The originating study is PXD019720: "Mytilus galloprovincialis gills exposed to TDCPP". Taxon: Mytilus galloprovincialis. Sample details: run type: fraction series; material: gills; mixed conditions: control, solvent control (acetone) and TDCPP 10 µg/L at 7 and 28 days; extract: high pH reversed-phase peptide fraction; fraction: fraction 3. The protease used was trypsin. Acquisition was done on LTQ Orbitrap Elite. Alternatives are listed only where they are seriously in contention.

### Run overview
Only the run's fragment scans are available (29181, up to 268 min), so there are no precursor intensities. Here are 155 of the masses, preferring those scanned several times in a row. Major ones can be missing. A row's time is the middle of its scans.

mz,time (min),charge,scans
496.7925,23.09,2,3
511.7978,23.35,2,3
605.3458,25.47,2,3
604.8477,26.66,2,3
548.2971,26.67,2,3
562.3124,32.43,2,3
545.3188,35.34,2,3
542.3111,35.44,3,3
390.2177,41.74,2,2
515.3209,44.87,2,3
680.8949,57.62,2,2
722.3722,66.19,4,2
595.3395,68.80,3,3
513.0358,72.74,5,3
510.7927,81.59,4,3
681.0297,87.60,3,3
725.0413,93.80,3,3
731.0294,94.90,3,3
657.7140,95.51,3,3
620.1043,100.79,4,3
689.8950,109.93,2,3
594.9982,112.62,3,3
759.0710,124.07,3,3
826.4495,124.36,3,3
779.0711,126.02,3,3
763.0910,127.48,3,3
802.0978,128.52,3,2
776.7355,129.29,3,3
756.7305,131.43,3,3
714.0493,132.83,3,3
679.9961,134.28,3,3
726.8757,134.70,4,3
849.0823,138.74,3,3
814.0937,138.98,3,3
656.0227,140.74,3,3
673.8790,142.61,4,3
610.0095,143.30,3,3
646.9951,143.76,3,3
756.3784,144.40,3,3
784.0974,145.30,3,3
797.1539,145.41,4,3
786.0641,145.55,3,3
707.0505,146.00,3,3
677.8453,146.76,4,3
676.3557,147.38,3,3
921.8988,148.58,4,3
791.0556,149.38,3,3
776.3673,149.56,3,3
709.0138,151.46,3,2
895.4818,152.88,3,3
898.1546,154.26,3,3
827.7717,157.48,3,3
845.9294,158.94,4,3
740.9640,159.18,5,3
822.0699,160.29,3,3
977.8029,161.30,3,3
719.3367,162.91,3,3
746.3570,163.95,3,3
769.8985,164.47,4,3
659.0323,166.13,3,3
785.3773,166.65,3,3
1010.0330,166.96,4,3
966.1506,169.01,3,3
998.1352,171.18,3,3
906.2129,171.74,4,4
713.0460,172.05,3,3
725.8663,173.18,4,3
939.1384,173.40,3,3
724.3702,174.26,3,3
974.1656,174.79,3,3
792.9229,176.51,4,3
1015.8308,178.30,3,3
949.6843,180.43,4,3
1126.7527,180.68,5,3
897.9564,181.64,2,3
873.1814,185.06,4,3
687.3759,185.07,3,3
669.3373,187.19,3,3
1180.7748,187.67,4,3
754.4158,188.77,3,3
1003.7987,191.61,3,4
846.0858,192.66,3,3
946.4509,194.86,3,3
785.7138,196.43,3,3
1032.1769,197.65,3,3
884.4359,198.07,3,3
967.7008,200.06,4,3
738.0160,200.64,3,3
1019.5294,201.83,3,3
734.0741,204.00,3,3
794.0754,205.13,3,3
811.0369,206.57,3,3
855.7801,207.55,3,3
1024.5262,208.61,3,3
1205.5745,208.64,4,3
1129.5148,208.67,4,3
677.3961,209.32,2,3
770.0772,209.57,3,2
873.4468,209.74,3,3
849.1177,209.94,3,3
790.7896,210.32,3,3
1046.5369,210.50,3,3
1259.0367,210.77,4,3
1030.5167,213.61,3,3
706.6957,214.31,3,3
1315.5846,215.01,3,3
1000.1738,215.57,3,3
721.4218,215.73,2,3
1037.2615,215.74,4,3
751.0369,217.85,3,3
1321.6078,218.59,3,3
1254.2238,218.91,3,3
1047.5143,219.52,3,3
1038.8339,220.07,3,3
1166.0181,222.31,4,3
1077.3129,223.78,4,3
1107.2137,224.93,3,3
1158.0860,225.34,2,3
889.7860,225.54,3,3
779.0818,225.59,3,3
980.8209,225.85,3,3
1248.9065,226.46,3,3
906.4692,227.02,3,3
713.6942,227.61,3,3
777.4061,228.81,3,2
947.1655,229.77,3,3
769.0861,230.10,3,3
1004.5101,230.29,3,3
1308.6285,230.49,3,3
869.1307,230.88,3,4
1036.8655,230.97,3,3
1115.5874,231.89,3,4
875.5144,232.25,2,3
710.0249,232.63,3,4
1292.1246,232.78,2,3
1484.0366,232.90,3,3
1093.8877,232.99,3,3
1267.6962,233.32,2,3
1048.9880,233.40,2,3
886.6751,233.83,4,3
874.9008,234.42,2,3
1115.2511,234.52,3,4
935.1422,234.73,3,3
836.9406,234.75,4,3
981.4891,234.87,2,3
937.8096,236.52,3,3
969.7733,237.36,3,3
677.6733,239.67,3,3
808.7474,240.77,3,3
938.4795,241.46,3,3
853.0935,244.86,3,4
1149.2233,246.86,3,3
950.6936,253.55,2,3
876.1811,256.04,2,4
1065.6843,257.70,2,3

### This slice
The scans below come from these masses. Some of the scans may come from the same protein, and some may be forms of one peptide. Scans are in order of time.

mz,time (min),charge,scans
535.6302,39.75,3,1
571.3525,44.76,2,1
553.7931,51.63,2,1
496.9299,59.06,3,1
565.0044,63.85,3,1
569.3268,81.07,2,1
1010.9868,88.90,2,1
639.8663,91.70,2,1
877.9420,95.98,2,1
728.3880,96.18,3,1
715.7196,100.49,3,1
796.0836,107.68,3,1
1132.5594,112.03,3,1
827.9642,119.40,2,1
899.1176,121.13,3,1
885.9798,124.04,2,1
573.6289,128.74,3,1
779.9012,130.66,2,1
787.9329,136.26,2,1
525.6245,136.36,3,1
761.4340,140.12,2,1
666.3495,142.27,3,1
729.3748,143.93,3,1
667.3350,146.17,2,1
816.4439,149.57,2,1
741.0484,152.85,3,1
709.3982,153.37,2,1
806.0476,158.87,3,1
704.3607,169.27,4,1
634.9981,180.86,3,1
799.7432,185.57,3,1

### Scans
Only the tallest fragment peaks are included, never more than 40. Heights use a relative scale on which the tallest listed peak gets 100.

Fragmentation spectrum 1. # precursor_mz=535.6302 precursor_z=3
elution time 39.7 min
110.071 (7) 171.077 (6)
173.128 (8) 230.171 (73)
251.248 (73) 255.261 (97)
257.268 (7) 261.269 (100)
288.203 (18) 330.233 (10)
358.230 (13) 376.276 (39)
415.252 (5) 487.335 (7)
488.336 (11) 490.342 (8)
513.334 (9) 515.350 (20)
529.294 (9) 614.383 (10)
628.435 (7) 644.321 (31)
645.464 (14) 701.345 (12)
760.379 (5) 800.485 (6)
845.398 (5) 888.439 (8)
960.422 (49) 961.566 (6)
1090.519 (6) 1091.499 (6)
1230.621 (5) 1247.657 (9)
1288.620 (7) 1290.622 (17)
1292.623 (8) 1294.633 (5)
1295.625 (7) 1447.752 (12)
Fragment assignments:
mz,ion
376.276,y1
645.464,y3
961.566,y7
1247.657,y11
358.230,b1
415.252,b2
529.294,b4
644.321,b5
701.345,b6
845.398,b8
960.422,b9
515.350,y2-NH3
628.435,y3-NH3
800.485,y5-NH3
1230.621,y11-NH3
330.233,a1
230.171,tag ion
Leading candidate: [+229.1629]-QGGGDGSGDIRK[+229.1629] (confidence 99%)

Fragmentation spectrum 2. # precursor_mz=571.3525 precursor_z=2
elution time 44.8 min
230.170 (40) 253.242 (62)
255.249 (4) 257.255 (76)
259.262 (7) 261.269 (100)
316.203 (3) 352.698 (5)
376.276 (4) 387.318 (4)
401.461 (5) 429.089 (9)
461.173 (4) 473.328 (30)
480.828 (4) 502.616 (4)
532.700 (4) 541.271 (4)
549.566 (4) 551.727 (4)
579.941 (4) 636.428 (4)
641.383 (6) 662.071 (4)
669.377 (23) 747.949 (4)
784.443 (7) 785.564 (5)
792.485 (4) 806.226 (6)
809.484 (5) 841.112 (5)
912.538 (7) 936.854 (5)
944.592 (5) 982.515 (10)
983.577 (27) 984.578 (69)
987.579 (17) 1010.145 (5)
Fragment assignments: -
Leading candidate: not identified

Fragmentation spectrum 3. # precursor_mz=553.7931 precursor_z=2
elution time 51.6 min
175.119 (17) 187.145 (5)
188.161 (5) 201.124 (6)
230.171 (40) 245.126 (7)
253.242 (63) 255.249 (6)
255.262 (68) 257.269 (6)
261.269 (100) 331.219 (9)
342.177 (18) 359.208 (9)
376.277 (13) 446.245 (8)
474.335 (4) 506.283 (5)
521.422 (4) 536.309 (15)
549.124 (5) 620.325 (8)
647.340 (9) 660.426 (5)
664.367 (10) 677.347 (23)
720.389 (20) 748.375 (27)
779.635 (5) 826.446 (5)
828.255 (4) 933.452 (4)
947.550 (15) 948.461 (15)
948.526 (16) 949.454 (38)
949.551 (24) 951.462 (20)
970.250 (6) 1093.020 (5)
Fragment assignments:
mz,ion
175.119,y1
506.283,b2
620.325,b3
677.347,b4
245.126,y2-NH3
342.177,y3-NH3
331.219,a1
230.171,tag ion
Leading candidate: [+229.1629]-EFNGAPSR (confidence 99%)

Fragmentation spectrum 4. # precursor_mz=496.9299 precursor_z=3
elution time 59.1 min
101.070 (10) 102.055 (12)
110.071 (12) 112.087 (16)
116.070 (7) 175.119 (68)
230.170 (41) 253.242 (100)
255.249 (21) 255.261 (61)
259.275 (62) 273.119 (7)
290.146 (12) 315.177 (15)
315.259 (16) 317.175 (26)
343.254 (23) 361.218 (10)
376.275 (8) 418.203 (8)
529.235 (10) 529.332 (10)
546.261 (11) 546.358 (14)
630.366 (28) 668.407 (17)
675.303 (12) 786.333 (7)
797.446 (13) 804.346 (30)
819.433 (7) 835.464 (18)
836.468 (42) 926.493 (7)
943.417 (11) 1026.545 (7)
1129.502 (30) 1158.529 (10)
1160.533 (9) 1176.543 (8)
Fragment assignments:
mz,ion
175.119,y1
290.146,y2
418.203,y3
546.261,y4
675.303,y5
804.346,y6
343.254,b1
529.332,b2
273.119,y2-NH3
529.235,y4-NH3
786.333,y6-H2O
943.417,y7-NH3
1129.502,y8-NH3
668.407,b3-NH3
797.446,b4-NH3
926.493,b5-NH3
315.259,a1
101.070,imm(Q)
102.055,imm(E)
112.087,imm(R-NH3)
230.170,tag ion
Leading candidate: [+229.1629]-IWREEQQDR (confidence 99%)

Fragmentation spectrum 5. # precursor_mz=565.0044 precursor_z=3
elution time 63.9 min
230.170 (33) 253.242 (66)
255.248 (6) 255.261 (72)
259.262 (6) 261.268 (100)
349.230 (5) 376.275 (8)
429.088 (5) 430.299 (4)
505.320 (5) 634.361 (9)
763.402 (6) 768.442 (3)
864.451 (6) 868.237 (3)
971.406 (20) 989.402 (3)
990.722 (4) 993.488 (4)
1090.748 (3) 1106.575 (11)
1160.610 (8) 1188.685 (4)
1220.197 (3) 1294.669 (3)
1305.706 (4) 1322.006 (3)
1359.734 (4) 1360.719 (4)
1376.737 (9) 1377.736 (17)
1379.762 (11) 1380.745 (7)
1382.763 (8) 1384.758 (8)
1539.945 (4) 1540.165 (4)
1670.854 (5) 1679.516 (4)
Fragment assignments:
mz,ion
376.275,y1
505.320,y2
634.361,y3
763.402,y4
864.451,y5
993.488,y6
1106.575,y7
1188.685,b6
230.170,tag ion
Leading candidate: [+229.1629]-K[+229.1629]LETEEEK[+229.1629] (confidence 90%)

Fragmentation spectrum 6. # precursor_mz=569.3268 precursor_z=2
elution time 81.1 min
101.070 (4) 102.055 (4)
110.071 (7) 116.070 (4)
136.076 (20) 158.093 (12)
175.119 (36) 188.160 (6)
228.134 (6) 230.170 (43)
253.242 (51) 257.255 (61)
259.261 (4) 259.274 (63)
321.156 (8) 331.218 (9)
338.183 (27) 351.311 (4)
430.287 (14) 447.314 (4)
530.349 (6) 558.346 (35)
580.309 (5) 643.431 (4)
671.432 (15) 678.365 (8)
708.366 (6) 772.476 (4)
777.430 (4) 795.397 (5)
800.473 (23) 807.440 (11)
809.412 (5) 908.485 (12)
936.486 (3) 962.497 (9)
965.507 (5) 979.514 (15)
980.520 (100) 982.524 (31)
Fragment assignments:
mz,ion
175.119,y1
338.183,y2
580.309,y4
708.366,y5
807.440,y6
331.218,b1
430.287,b2
558.346,b3
671.432,b4
800.473,b5
158.093,y1-NH3
321.156,y2-NH3
530.349,a3
643.431,a4
772.476,a5
101.070,imm(Q)
102.055,imm(E)
136.076,imm(Y)
230.170,tag ion
Leading candidate: [+229.1629]-TVQIEYR (confidence 99%)

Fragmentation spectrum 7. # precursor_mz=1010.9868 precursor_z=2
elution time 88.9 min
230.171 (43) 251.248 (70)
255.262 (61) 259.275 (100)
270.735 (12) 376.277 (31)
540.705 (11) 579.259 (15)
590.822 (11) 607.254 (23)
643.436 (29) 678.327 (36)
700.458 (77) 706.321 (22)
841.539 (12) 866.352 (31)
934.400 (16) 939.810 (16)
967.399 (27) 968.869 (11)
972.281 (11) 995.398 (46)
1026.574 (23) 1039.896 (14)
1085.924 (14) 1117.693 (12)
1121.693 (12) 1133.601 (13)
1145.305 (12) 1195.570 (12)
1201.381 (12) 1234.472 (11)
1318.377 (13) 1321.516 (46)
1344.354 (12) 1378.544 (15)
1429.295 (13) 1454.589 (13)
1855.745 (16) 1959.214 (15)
Fragment assignments:
mz,ion
376.277,y1
643.436,y4
700.458,y5
1026.574,y8
607.254,b3
706.321,b4
866.352,b5
995.398,b6
1321.516,b9
1378.544,b10
579.259,a3
678.327,a4
967.399,a6
230.171,tag ion
Leading candidate: [+229.1629]-GC[+57.0215]C[+57.0215]VC[+57.0215]EPNDGPGIK[+229.1629] (confidence 99%)

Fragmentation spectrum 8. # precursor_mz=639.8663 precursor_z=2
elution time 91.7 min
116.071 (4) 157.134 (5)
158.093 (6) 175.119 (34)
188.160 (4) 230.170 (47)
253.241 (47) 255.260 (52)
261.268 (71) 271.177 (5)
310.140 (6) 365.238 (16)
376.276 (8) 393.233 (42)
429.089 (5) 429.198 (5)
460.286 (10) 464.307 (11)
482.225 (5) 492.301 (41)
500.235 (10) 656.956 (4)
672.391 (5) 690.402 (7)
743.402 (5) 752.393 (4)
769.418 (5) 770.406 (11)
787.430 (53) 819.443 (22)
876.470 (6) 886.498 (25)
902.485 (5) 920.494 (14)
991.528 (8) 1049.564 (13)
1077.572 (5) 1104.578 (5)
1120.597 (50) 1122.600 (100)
Fragment assignments:
mz,ion
175.119,y1
460.286,y4
787.430,y7
886.498,y8
393.233,b1
492.301,b2
690.402,b4
819.443,b5
920.494,b6
991.528,b7
158.093,y1-NH3
271.177,y2-NH3
769.418,y7-H2O
770.406,y7-NH3
672.391,b4-H2O
902.485,b6-H2O
365.238,a1
464.307,a2
429.198,PTET internal
500.235,PTETA internal
230.170,tag ion
Leading candidate: [+229.1629]-YVPTETAIR (confidence 99%)

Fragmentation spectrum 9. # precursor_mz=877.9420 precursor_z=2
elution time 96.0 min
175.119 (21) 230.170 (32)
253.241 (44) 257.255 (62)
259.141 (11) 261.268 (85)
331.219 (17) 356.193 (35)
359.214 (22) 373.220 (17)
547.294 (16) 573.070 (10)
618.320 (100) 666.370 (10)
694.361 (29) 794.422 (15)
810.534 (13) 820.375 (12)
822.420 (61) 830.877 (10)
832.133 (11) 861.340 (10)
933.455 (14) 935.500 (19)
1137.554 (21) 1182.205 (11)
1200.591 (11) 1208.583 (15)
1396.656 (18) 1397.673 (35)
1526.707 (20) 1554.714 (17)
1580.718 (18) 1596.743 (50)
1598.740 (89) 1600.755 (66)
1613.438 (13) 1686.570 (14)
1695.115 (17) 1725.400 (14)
Fragment assignments:
mz,ion
175.119,y1
373.220,y3
618.320,y6
820.375,y8
933.455,y9
1208.583,y11
1396.656,y13
359.214,b1
547.294,b3
694.361,b4
822.420,b5
935.500,b6
1137.554,b8
259.141,y2-NH3
356.193,y3-NH3
331.219,a1
794.422,a5
230.170,tag ion
Leading candidate: [+229.1629]-ESTFQLSDGSTPTR (confidence 99%)

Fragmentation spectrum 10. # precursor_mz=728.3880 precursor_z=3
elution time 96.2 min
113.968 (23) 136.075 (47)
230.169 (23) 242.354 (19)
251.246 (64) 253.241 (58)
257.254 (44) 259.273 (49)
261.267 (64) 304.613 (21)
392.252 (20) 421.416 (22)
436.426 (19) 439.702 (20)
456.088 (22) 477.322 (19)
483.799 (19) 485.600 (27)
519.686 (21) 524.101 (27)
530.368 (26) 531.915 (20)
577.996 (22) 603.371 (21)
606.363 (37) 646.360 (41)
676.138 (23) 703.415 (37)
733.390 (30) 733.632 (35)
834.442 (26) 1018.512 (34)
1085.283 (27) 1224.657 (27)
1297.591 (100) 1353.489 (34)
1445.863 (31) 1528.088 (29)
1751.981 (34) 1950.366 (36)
Fragment assignments:
mz,ion
477.322,y2
606.363,y3
703.415,y4
646.360,b4
733.390,b5
834.442,b6
1018.512,b8
136.075,imm(Y)
230.169,tag ion
Leading candidate: [+229.1629]-ETVSSTPSYTPTPETK[+229.1629] (confidence 90%)

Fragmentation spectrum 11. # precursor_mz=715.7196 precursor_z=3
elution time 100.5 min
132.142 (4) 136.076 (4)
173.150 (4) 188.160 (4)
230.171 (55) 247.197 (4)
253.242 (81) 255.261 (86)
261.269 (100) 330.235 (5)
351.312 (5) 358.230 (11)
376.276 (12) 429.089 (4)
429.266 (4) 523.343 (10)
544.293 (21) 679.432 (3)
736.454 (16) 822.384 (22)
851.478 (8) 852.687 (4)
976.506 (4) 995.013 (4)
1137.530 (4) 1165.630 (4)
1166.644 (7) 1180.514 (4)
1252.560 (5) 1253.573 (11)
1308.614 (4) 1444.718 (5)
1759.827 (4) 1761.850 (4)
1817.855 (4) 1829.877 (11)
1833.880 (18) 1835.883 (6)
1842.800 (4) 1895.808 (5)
Fragment assignments:
mz,ion
376.276,y1
523.343,y2
679.432,y4
736.454,y5
851.478,y6
358.230,b1
429.266,b2
544.293,b3
822.384,b5
330.235,a1
136.076,imm(Y)
230.171,tag ion
Leading candidate: [+229.1629]-QADYDK[+229.1629]DDGGVFK[+229.1629] (confidence 99%)

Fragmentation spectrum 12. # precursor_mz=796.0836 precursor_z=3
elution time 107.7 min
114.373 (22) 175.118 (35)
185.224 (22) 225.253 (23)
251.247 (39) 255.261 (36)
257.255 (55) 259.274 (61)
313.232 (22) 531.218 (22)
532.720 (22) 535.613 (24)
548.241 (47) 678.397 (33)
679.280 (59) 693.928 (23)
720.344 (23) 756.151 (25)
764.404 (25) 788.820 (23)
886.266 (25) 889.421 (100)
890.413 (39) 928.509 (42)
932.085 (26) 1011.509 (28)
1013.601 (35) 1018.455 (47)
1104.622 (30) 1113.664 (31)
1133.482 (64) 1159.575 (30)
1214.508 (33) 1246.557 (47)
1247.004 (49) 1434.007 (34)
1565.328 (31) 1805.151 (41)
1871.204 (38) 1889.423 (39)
Fragment assignments:
mz,ion
175.118,y1
548.241,y5
679.280,y6
889.421,y8
1018.455,y9
1133.482,y10
1246.557,y11
928.509,b6
531.218,y5-NH3
Leading candidate: [+229.1629]-RQSQAQIVIDEPLMGSNDR (confidence 90%)

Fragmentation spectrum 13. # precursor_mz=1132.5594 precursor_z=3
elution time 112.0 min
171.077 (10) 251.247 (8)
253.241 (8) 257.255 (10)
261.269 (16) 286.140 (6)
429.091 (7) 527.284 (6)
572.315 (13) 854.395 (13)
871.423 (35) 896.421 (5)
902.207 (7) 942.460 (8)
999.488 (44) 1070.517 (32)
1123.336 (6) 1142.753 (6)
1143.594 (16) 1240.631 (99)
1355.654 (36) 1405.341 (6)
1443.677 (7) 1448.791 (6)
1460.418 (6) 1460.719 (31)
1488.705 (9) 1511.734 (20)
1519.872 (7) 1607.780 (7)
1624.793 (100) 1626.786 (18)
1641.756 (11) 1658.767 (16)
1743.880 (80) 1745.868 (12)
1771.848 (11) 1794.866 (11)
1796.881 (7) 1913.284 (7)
Fragment assignments:
mz,ion
572.315,y6
871.423,y9
942.460,y10
999.488,y11
1070.517,y12
1240.631,y14
1355.654,y15
1511.734,y17
1624.793,y18
1794.866,y20
1143.594,b9
1488.705,b14
1658.767,b16
1771.848,b17
854.395,y9-NH3
1607.780,y18-NH3
1641.756,b16-NH3
1460.719,a14
1743.880,a17
171.077,P[+15.9949]G internal
286.140,DGL internal
Leading candidate: [+229.1629]-GLQGERGTDGGSGSP[+15.9949]GLP[+15.9949]GVDGLAGAP[+15.9949]GESGPVGR (confidence 35%)

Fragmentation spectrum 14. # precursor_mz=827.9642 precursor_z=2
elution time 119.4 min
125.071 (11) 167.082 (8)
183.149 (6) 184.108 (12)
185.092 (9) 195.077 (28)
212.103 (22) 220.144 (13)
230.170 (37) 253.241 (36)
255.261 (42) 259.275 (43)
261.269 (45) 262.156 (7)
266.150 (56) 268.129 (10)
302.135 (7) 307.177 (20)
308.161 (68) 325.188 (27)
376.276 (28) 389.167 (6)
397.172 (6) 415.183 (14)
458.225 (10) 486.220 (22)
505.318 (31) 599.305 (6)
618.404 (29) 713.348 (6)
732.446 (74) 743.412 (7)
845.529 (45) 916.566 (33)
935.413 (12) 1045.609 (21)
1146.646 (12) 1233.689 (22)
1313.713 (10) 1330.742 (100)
Fragment assignments:
mz,ion
376.276,y1
505.318,y2
618.404,y3
732.446,y4
845.529,y5
916.566,y6
1045.609,y7
1233.689,y9
1330.742,y10
212.103,b2
325.188,b3
1313.713,y10-NH3
195.077,b2-NH3
307.177,b3-H2O
308.161,b3-NH3
184.108,a2
167.082,PS-H2O internal
185.092,PS internal
302.135,TEA internal
389.167,STEA internal
415.183,PSTE internal
486.220,PSTEA internal
599.305,PSTEAI internal
230.170,tag ion
Leading candidate: NPLPSTEAINLEK[+229.1629] (confidence 99%)

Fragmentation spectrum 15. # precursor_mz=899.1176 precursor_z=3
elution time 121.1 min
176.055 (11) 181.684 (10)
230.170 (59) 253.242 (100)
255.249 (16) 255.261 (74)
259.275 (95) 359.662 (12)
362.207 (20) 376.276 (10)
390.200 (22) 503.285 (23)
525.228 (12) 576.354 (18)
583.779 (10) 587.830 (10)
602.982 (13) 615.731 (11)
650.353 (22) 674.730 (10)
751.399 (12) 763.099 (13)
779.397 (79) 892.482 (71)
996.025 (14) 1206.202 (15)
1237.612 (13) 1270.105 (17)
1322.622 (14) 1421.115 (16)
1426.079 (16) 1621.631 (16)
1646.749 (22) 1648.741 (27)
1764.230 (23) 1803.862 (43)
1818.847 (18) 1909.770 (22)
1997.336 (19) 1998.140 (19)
Fragment assignments:
mz,ion
376.276,y1
1803.862,y13
390.200,b1
503.285,b2
650.353,b3
779.397,b4
892.482,b5
362.207,a1
751.399,a4
230.170,tag ion
Leading candidate: [+229.1629]-C[+57.0215]LFEIPNDNNQTREETEK[+229.1629] (confidence 90%)

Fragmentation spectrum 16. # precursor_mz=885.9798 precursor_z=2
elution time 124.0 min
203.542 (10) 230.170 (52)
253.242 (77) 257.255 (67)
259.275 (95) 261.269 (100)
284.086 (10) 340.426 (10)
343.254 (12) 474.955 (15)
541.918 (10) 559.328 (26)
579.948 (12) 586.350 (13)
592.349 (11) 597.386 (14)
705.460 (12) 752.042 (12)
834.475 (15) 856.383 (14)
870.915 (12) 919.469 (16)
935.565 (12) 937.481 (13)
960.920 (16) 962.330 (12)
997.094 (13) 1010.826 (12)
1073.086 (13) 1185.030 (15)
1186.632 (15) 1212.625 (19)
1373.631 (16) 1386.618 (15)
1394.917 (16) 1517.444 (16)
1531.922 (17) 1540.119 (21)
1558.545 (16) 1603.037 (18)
Fragment assignments:
mz,ion
592.349,y3
834.475,y5
1212.625,y8
343.254,b1
559.328,b3
937.481,b6
919.469,b6-H2O
230.170,tag ion
Leading candidate: [+229.1629]-ITDYSQLESEK[+229.1629] (confidence 90%)

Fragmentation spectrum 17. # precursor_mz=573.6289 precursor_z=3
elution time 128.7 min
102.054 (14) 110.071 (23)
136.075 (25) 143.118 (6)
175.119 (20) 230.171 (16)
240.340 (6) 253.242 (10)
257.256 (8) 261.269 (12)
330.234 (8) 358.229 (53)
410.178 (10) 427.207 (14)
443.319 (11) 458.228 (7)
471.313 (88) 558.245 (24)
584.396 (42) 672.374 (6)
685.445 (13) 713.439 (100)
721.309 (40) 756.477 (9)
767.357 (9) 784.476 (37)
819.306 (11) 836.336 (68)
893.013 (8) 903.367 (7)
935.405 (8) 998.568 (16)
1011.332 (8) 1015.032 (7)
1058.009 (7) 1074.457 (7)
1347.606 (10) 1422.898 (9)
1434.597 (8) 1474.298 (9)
Fragment assignments:
mz,ion
175.119,y1
427.207,y3
558.245,y4
721.309,y5
836.336,y6
935.405,y7
358.229,b1
471.313,b2
584.396,b3
713.439,b4
784.476,b5
998.568,b7
410.178,y3-NH3
819.306,y6-NH3
330.234,a1
443.319,a2
685.445,a4
756.477,a5
102.054,imm(E)
110.071,imm(H)
136.075,imm(Y)
230.171,tag ion
Leading candidate: [+229.1629]-QILEAVDYMHDR (confidence 99%)

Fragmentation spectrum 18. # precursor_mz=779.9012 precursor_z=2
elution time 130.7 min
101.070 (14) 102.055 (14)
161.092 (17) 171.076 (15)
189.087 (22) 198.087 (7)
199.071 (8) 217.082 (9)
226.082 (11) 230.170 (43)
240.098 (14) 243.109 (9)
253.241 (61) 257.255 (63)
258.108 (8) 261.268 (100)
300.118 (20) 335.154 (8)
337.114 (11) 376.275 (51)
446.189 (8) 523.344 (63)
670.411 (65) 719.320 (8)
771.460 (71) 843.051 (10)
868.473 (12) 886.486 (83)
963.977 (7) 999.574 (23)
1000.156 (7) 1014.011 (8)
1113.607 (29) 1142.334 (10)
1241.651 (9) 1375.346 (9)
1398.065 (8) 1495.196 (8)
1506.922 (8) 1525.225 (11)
Fragment assignments:
mz,ion
376.275,y1
523.344,y2
670.411,y3
771.460,y4
886.486,y5
999.574,y6
1113.607,y7
189.087,b2
446.189,b4
868.473,y5-H2O
171.076,b2-H2O
300.118,b3-H2O
161.092,a2
199.071,SE-H2O internal
217.082,SE internal
240.098,EQ-H2O internal
243.109,QN internal
258.108,EQ internal
101.070,imm(Q)
102.055,imm(E)
230.170,tag ion
Leading candidate: TSEQNLDTFFK[+229.1629] (confidence 99%)

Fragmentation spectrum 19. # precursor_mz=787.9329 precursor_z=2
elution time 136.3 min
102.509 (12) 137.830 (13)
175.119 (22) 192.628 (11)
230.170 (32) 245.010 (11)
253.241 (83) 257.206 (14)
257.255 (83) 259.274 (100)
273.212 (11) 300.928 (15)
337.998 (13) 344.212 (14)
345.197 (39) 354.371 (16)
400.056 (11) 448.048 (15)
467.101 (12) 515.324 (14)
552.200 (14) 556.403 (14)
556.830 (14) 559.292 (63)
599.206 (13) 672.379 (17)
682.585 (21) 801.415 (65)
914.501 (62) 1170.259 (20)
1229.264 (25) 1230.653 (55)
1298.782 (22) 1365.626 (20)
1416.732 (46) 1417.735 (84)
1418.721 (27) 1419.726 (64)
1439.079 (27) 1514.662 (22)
Fragment assignments:
mz,ion
175.119,y1
345.197,b1
559.292,b3
672.379,b4
801.415,b5
914.501,b6
230.170,tag ion
Leading candidate: [+229.1629]-DVDIEIITSGQR (confidence 99%)

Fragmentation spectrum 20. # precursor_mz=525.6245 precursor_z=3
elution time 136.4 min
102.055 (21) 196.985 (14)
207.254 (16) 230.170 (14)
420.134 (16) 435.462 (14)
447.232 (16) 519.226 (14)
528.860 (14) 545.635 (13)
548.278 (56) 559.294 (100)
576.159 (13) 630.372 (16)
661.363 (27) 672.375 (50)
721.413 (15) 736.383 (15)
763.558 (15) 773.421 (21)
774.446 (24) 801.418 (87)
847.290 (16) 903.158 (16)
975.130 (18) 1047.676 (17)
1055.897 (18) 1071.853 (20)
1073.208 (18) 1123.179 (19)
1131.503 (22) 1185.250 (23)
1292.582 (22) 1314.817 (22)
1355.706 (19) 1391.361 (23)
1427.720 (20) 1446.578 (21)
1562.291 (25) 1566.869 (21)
The same neutral mass as scan 19, in a different charge state and at about the same time. The peaks in common include scan 19's b3, b4 and b5.
Fragment assignments:
mz,ion
447.232,y4
548.278,y5
661.363,y6
774.446,y7
559.294,b3
672.375,b4
801.418,b5
773.421,a5
102.055,imm(E)
230.170,tag ion
Leading candidate: [+229.1629]-DVDIEIITSGQR (confidence 99%)

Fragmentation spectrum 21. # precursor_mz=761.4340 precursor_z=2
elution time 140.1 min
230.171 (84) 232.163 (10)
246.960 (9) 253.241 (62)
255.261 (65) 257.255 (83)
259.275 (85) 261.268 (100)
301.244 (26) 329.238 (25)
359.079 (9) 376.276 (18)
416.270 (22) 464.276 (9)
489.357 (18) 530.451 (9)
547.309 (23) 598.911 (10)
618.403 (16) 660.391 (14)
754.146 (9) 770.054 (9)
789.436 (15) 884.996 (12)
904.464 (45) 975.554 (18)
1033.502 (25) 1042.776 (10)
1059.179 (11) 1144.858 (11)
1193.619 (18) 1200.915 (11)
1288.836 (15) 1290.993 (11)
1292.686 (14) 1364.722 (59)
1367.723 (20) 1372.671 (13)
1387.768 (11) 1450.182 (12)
Fragment assignments:
mz,ion
376.276,y1
489.357,y2
618.403,y3
975.554,y6
1193.619,y8
329.238,b1
416.270,b2
547.309,b3
660.391,b4
789.436,b5
904.464,b6
1033.502,b7
301.244,a1
230.171,tag ion
Leading candidate: [+229.1629]-VSMLEDEIK[+229.1629] (confidence 99%)

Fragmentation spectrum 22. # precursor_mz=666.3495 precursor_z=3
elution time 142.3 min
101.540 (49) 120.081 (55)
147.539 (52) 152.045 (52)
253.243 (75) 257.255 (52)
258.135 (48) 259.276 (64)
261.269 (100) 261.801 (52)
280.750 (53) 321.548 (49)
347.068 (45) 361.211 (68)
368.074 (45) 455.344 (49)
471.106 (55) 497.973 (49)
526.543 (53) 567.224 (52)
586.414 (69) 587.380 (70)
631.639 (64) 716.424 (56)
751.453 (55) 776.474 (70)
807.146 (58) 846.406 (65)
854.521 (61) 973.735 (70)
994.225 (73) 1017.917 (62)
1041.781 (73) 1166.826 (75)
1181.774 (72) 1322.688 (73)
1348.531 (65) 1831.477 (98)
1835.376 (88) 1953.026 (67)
Fragment assignments:
mz,ion
776.474,y5
361.211,b1
587.380,b3
716.424,b4
Leading candidate: [+229.1629]-MLIEC[+57.0215]ESEIESAK[+229.1629] (confidence 90%)

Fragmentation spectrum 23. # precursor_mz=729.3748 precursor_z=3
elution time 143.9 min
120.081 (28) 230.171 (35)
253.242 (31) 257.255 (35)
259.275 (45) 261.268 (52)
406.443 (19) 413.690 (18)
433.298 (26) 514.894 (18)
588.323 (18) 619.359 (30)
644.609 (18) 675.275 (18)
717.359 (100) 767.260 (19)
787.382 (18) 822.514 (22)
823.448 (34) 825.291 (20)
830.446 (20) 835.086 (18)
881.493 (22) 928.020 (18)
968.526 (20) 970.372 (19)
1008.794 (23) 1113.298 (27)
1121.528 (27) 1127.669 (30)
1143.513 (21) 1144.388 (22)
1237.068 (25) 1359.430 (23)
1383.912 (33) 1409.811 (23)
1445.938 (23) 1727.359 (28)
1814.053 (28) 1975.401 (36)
Fragment assignments:
mz,ion
433.298,y2
619.359,y4
823.448,y6
588.323,b3
717.359,b4
830.446,b5
1121.528,b8
120.081,imm(F)
230.171,tag ion
Leading candidate: [+229.1629]-TEQELM[+15.9949]SGIEGFDAGK[+229.1629] (confidence 90%)

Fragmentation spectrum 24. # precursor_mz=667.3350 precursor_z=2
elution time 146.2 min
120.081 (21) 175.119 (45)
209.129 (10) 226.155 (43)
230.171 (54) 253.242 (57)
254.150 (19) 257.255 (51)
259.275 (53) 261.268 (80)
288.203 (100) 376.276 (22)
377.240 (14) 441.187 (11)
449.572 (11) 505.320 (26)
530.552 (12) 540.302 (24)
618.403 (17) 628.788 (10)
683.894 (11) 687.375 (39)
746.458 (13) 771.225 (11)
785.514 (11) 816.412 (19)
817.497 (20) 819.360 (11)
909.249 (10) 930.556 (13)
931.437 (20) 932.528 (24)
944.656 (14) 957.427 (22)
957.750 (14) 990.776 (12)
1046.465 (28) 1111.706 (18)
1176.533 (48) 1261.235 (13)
Fragment assignments:
mz,ion
175.119,y1
288.203,y2
957.427,y7
377.240,b1
540.302,b2
687.375,b3
816.412,b4
931.437,b5
1046.465,b6
120.081,imm(F)
230.171,tag ion
Leading candidate: [+229.1629]-FYFEDDIR (confidence 99%)

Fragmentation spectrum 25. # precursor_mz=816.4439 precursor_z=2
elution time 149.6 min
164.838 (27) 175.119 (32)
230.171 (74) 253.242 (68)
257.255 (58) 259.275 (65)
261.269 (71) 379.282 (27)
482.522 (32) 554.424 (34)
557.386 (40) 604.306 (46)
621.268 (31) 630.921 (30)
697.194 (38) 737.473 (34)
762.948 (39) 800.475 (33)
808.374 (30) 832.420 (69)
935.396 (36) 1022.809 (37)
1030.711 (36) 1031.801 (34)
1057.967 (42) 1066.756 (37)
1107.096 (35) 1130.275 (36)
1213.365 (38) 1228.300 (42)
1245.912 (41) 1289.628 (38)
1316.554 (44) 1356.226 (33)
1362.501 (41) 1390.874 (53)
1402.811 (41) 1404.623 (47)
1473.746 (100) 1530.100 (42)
Fragment assignments:
mz,ion
175.119,y1
604.306,y5
832.420,y7
1289.628,y11
557.386,b3
800.475,b5
230.171,tag ion
Leading candidate: [+229.1629]-LTLQDIDNISDR (confidence 90%)

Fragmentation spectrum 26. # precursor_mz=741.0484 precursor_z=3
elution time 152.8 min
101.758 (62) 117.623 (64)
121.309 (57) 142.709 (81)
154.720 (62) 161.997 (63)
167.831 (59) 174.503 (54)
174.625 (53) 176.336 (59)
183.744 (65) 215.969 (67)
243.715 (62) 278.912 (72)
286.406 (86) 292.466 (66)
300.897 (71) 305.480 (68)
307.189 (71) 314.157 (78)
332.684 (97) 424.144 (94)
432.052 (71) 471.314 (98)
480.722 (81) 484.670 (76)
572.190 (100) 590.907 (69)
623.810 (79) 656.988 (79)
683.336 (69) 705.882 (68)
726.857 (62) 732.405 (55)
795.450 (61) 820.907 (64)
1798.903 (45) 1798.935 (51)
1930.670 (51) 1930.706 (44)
Fragment assignments:
mz,ion
683.336,y11 2+
726.857,y12 2+
471.314,b2
Leading candidate: [+229.1629]-LQPSNSQVNGC[+57.0215]ERLFSR (confidence 60%)

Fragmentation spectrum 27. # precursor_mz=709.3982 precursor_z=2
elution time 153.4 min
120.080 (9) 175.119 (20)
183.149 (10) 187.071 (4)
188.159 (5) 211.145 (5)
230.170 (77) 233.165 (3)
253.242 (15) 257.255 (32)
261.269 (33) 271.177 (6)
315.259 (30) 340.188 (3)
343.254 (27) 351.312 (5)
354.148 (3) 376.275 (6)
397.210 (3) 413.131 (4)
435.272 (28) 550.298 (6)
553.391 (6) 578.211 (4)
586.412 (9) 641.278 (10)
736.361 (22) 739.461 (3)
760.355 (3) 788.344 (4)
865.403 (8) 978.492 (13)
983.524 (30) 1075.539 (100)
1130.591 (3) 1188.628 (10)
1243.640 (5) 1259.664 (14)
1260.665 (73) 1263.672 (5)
Fragment assignments:
mz,ion
175.119,y1
435.272,y3
550.298,y4
736.361,y6
865.403,y7
978.492,y8
1075.539,y9
343.254,b1
553.391,b3
739.461,b5
983.524,b7
1130.591,b8
271.177,y2-NH3
315.259,a1
183.149,PI-CO internal
187.071,EG internal
211.145,PI internal
340.188,PIE internal
397.210,PIEG internal
641.278,PIEGED internal
120.080,imm(F)
230.170,tag ion
Leading candidate: [+229.1629]-LPIEGEDFIR (confidence 99%)

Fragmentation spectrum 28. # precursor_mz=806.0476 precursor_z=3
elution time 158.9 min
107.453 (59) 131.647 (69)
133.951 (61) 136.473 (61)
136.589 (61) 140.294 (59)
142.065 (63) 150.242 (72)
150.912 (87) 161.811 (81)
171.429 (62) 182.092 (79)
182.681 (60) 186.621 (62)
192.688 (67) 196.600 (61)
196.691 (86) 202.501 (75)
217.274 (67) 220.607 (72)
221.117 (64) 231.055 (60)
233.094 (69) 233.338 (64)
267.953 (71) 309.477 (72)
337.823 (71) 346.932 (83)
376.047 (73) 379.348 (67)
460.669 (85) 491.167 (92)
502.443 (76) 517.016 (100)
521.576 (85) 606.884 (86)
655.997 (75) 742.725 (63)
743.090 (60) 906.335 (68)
Fragment assignments: -
Leading candidate: no confident match

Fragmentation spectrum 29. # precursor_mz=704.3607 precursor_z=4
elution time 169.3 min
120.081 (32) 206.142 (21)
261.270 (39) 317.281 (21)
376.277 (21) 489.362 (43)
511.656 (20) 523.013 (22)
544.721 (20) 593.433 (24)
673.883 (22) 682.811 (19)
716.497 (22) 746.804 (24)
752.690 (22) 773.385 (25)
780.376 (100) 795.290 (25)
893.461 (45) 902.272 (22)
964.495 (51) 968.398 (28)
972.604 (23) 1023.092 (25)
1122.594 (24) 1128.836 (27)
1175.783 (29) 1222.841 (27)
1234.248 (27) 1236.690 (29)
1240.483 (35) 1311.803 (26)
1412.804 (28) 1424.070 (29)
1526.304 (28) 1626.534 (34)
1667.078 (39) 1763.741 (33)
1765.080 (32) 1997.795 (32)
Fragment assignments:
mz,ion
376.277,y1
489.362,y2
780.376,b6
893.461,b7
964.495,b8
120.081,imm(F)
Leading candidate: [+229.1629]-GYDSAGLAFEGSEIDQNDNLIK[+229.1629] (confidence 90%)

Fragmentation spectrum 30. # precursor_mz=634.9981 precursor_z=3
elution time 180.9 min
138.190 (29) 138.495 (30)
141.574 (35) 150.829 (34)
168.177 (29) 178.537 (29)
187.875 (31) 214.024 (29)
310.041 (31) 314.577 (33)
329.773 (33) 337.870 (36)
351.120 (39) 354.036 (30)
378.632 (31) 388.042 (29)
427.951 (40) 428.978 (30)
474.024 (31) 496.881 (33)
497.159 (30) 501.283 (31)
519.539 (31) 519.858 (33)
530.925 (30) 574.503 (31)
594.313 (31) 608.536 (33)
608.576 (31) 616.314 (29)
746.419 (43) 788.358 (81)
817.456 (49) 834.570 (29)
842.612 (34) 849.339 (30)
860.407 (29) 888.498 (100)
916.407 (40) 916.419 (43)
Fragment assignments:
mz,ion
746.419,y6
817.456,y7
888.498,y8
501.283,b3
616.314,b4
788.358,b6
916.419,b8
Leading candidate: [+229.1629]-GVDDN[+0.9840]GAGVAAMLEVVR (confidence 60%)

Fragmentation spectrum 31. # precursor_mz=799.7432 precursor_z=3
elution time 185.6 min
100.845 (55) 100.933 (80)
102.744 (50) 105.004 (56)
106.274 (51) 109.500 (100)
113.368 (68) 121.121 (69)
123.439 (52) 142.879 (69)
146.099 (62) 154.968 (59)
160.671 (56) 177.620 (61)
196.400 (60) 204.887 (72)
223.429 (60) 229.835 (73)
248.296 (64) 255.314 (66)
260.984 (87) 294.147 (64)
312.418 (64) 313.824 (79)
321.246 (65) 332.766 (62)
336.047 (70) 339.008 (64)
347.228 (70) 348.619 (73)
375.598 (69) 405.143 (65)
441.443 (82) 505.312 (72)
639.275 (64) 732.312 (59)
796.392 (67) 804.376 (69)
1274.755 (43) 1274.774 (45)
Fragment assignments: -
Leading candidate: not identified

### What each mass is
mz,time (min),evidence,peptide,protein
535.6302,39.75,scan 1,[+229.1629]-QGGGDGSGDIRK[+229.1629],Major vault protein (A0A8B6H5L2)
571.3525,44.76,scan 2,unlabelled,-
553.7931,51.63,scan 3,[+229.1629]-EFNGAPSR,Heterogeneous nuclear ribonucleoprotein G (A0A8B6DM48)
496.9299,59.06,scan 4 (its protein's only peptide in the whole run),[+229.1629]-IWREEQQDR,Clathrin light chain (A0A8B6DB95) (rests on one peptide)
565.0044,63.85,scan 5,[+229.1629]-K[+229.1629]LETEEEK[+229.1629],Dynein regulatory complex subunit 2 (A0A8B6DBU9)
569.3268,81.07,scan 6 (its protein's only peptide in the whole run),[+229.1629]-TVQIEYR,GMP reductase (A0A8B6FDS0) (rests on one peptide)
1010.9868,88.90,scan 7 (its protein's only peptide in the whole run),[+229.1629]-GC[+57.0215]C[+57.0215]VC[+57.0215]EPNDGPGIK[+229.1629],Uncharacterized protein (A0A8B6CMS1) (rests on one peptide)
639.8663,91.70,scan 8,[+229.1629]-YVPTETAIR,Doublecortin domain-containing protein (A0A8B6D304)
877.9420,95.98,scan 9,[+229.1629]-ESTFQLSDGSTPTR,Heparan sulfate proteoglycan 2 (Perlecan) (A0A8B6H9R0)
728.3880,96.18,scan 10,[+229.1629]-ETVSSTPSYTPTPETK[+229.1629],Vesicle-associated membrane protein-associated protein A (A0A8B6H3D0)
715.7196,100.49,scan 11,[+229.1629]-QADYDK[+229.1629]DDGGVFK[+229.1629],Doublecortin domain-containing protein (A0A8B6FSL6)
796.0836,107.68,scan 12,[+229.1629]-RQSQAQIVIDEPLMGSNDR,Heterogeneous nuclear ribonucleoprotein K (A0A8B6C7D8)
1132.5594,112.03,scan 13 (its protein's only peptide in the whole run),[+229.1629]-GLQGERGTDGGSGSP[+15.9949]GLP[+15.9949]GVDGLAGAP[+15.9949]GESGPVGR (only a guess),"Collagen, type II, alpha (A0A8B6FD83), if the peptide is right (rests on one peptide)"
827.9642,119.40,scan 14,NPLPSTEAINLEK[+229.1629],Thymosin beta (A0A8B6DFA7)
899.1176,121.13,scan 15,[+229.1629]-C[+57.0215]LFEIPNDNNQTREETEK[+229.1629],Vesicle-associated membrane protein-associated protein A (A0A8B6H3D0)
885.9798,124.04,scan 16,[+229.1629]-ITDYSQLESEK[+229.1629],Doublecortin domain-containing protein (A0A8B6D304)
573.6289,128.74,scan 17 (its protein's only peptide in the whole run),[+229.1629]-QILEAVDYMHDR,Calcium/calmodulin-dependent protein kinase I (A0A8B6FF29) (rests on one peptide)
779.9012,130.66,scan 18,TSEQNLDTFFK[+229.1629],Arachidonate 5-lipoxygenase (A0A8B6CA31)
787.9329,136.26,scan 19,[+229.1629]-DVDIEIITSGQR,Heparan sulfate proteoglycan 2 (Perlecan) (A0A8B6H9R0)
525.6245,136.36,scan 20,[+229.1629]-DVDIEIITSGQR,Heparan sulfate proteoglycan 2 (Perlecan) (A0A8B6H9R0)
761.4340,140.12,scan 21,[+229.1629]-VSMLEDEIK[+229.1629],glutamine--fructose-6-phosphate transaminase (isomerizing) (A0A8B6ETS8)
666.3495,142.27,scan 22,[+229.1629]-MLIEC[+57.0215]ESEIESAK[+229.1629],Major vault protein (A0A8B6H5L2)
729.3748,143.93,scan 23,[+229.1629]-TEQELM[+15.9949]SGIEGFDAGK[+229.1629],Thymosin beta (A0A8B6DFA7)
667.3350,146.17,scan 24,[+229.1629]-FYFEDDIR,Importin-5 (A0A8B6EVK6)
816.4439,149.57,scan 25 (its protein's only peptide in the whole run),[+229.1629]-LTLQDIDNISDR,Plexin A (A0A8B6HHP8) (rests on one peptide)
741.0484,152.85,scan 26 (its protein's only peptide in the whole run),[+229.1629]-LQPSNSQVNGC[+57.0215]ERLFSR (uncertain),"Uncharacterized protein (A0A8B6G358), if the peptide is right (rests on one peptide)"
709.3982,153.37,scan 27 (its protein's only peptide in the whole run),[+229.1629]-LPIEGEDFIR,FREP6 (rests on one peptide)
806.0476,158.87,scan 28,unlabelled,-
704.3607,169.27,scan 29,[+229.1629]-GYDSAGLAFEGSEIDQNDNLIK[+229.1629],glutamine--fructose-6-phosphate transaminase (isomerizing) (A0A8B6ETS8)
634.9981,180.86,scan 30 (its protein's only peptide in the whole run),[+229.1629]-GVDDN[+0.9840]GAGVAAMLEVVR (uncertain),"Peptidase M28 domain-containing protein (A0A8B6DKE7), if the peptide is right (rests on one peptide)"
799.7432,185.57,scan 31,unlabelled,-

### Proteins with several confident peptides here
- Scans 1 and 22: 2 peptides of Major vault protein (MGAL_10B015705, A0A8B6H5L2). These scans cover residues 265-276 and 562-574 of its 684 residues.
- Scans 8 and 16: 2 peptides of Doublecortin domain-containing protein (MGAL_10B075955, A0A8B6D304). These scans cover residues 58-66 and 77-87 of its 101 residues.
- Scans 9, 19 and 20: 2 peptides of Heparan sulfate proteoglycan 2 (Perlecan) (MGAL_10B082162, A0A8B6H9R0). These scans cover residues 2095-2106 and 2131-2144 of its 2284 residues.
- Scans 10 and 15: 2 peptides of Vesicle-associated membrane protein-associated protein A (MGAL_10B083913, A0A8B6H3D0). These scans cover residues 120-137 and 198-213 of its 244 residues.
- Scans 14 and 23: 2 peptides of Thymosin beta (MGAL_10B004180, A0A8B6DFA7). These scans cover residues 48-63 and 149-161 of its 240 residues.
- Scans 21 and 29: 2 peptides of glutamine--fructose-6-phosphate transaminase (isomerizing) (MGAL_10B057027, A0A8B6ETS8). These scans cover residues 42-63 and 71-79 of its 207 residues.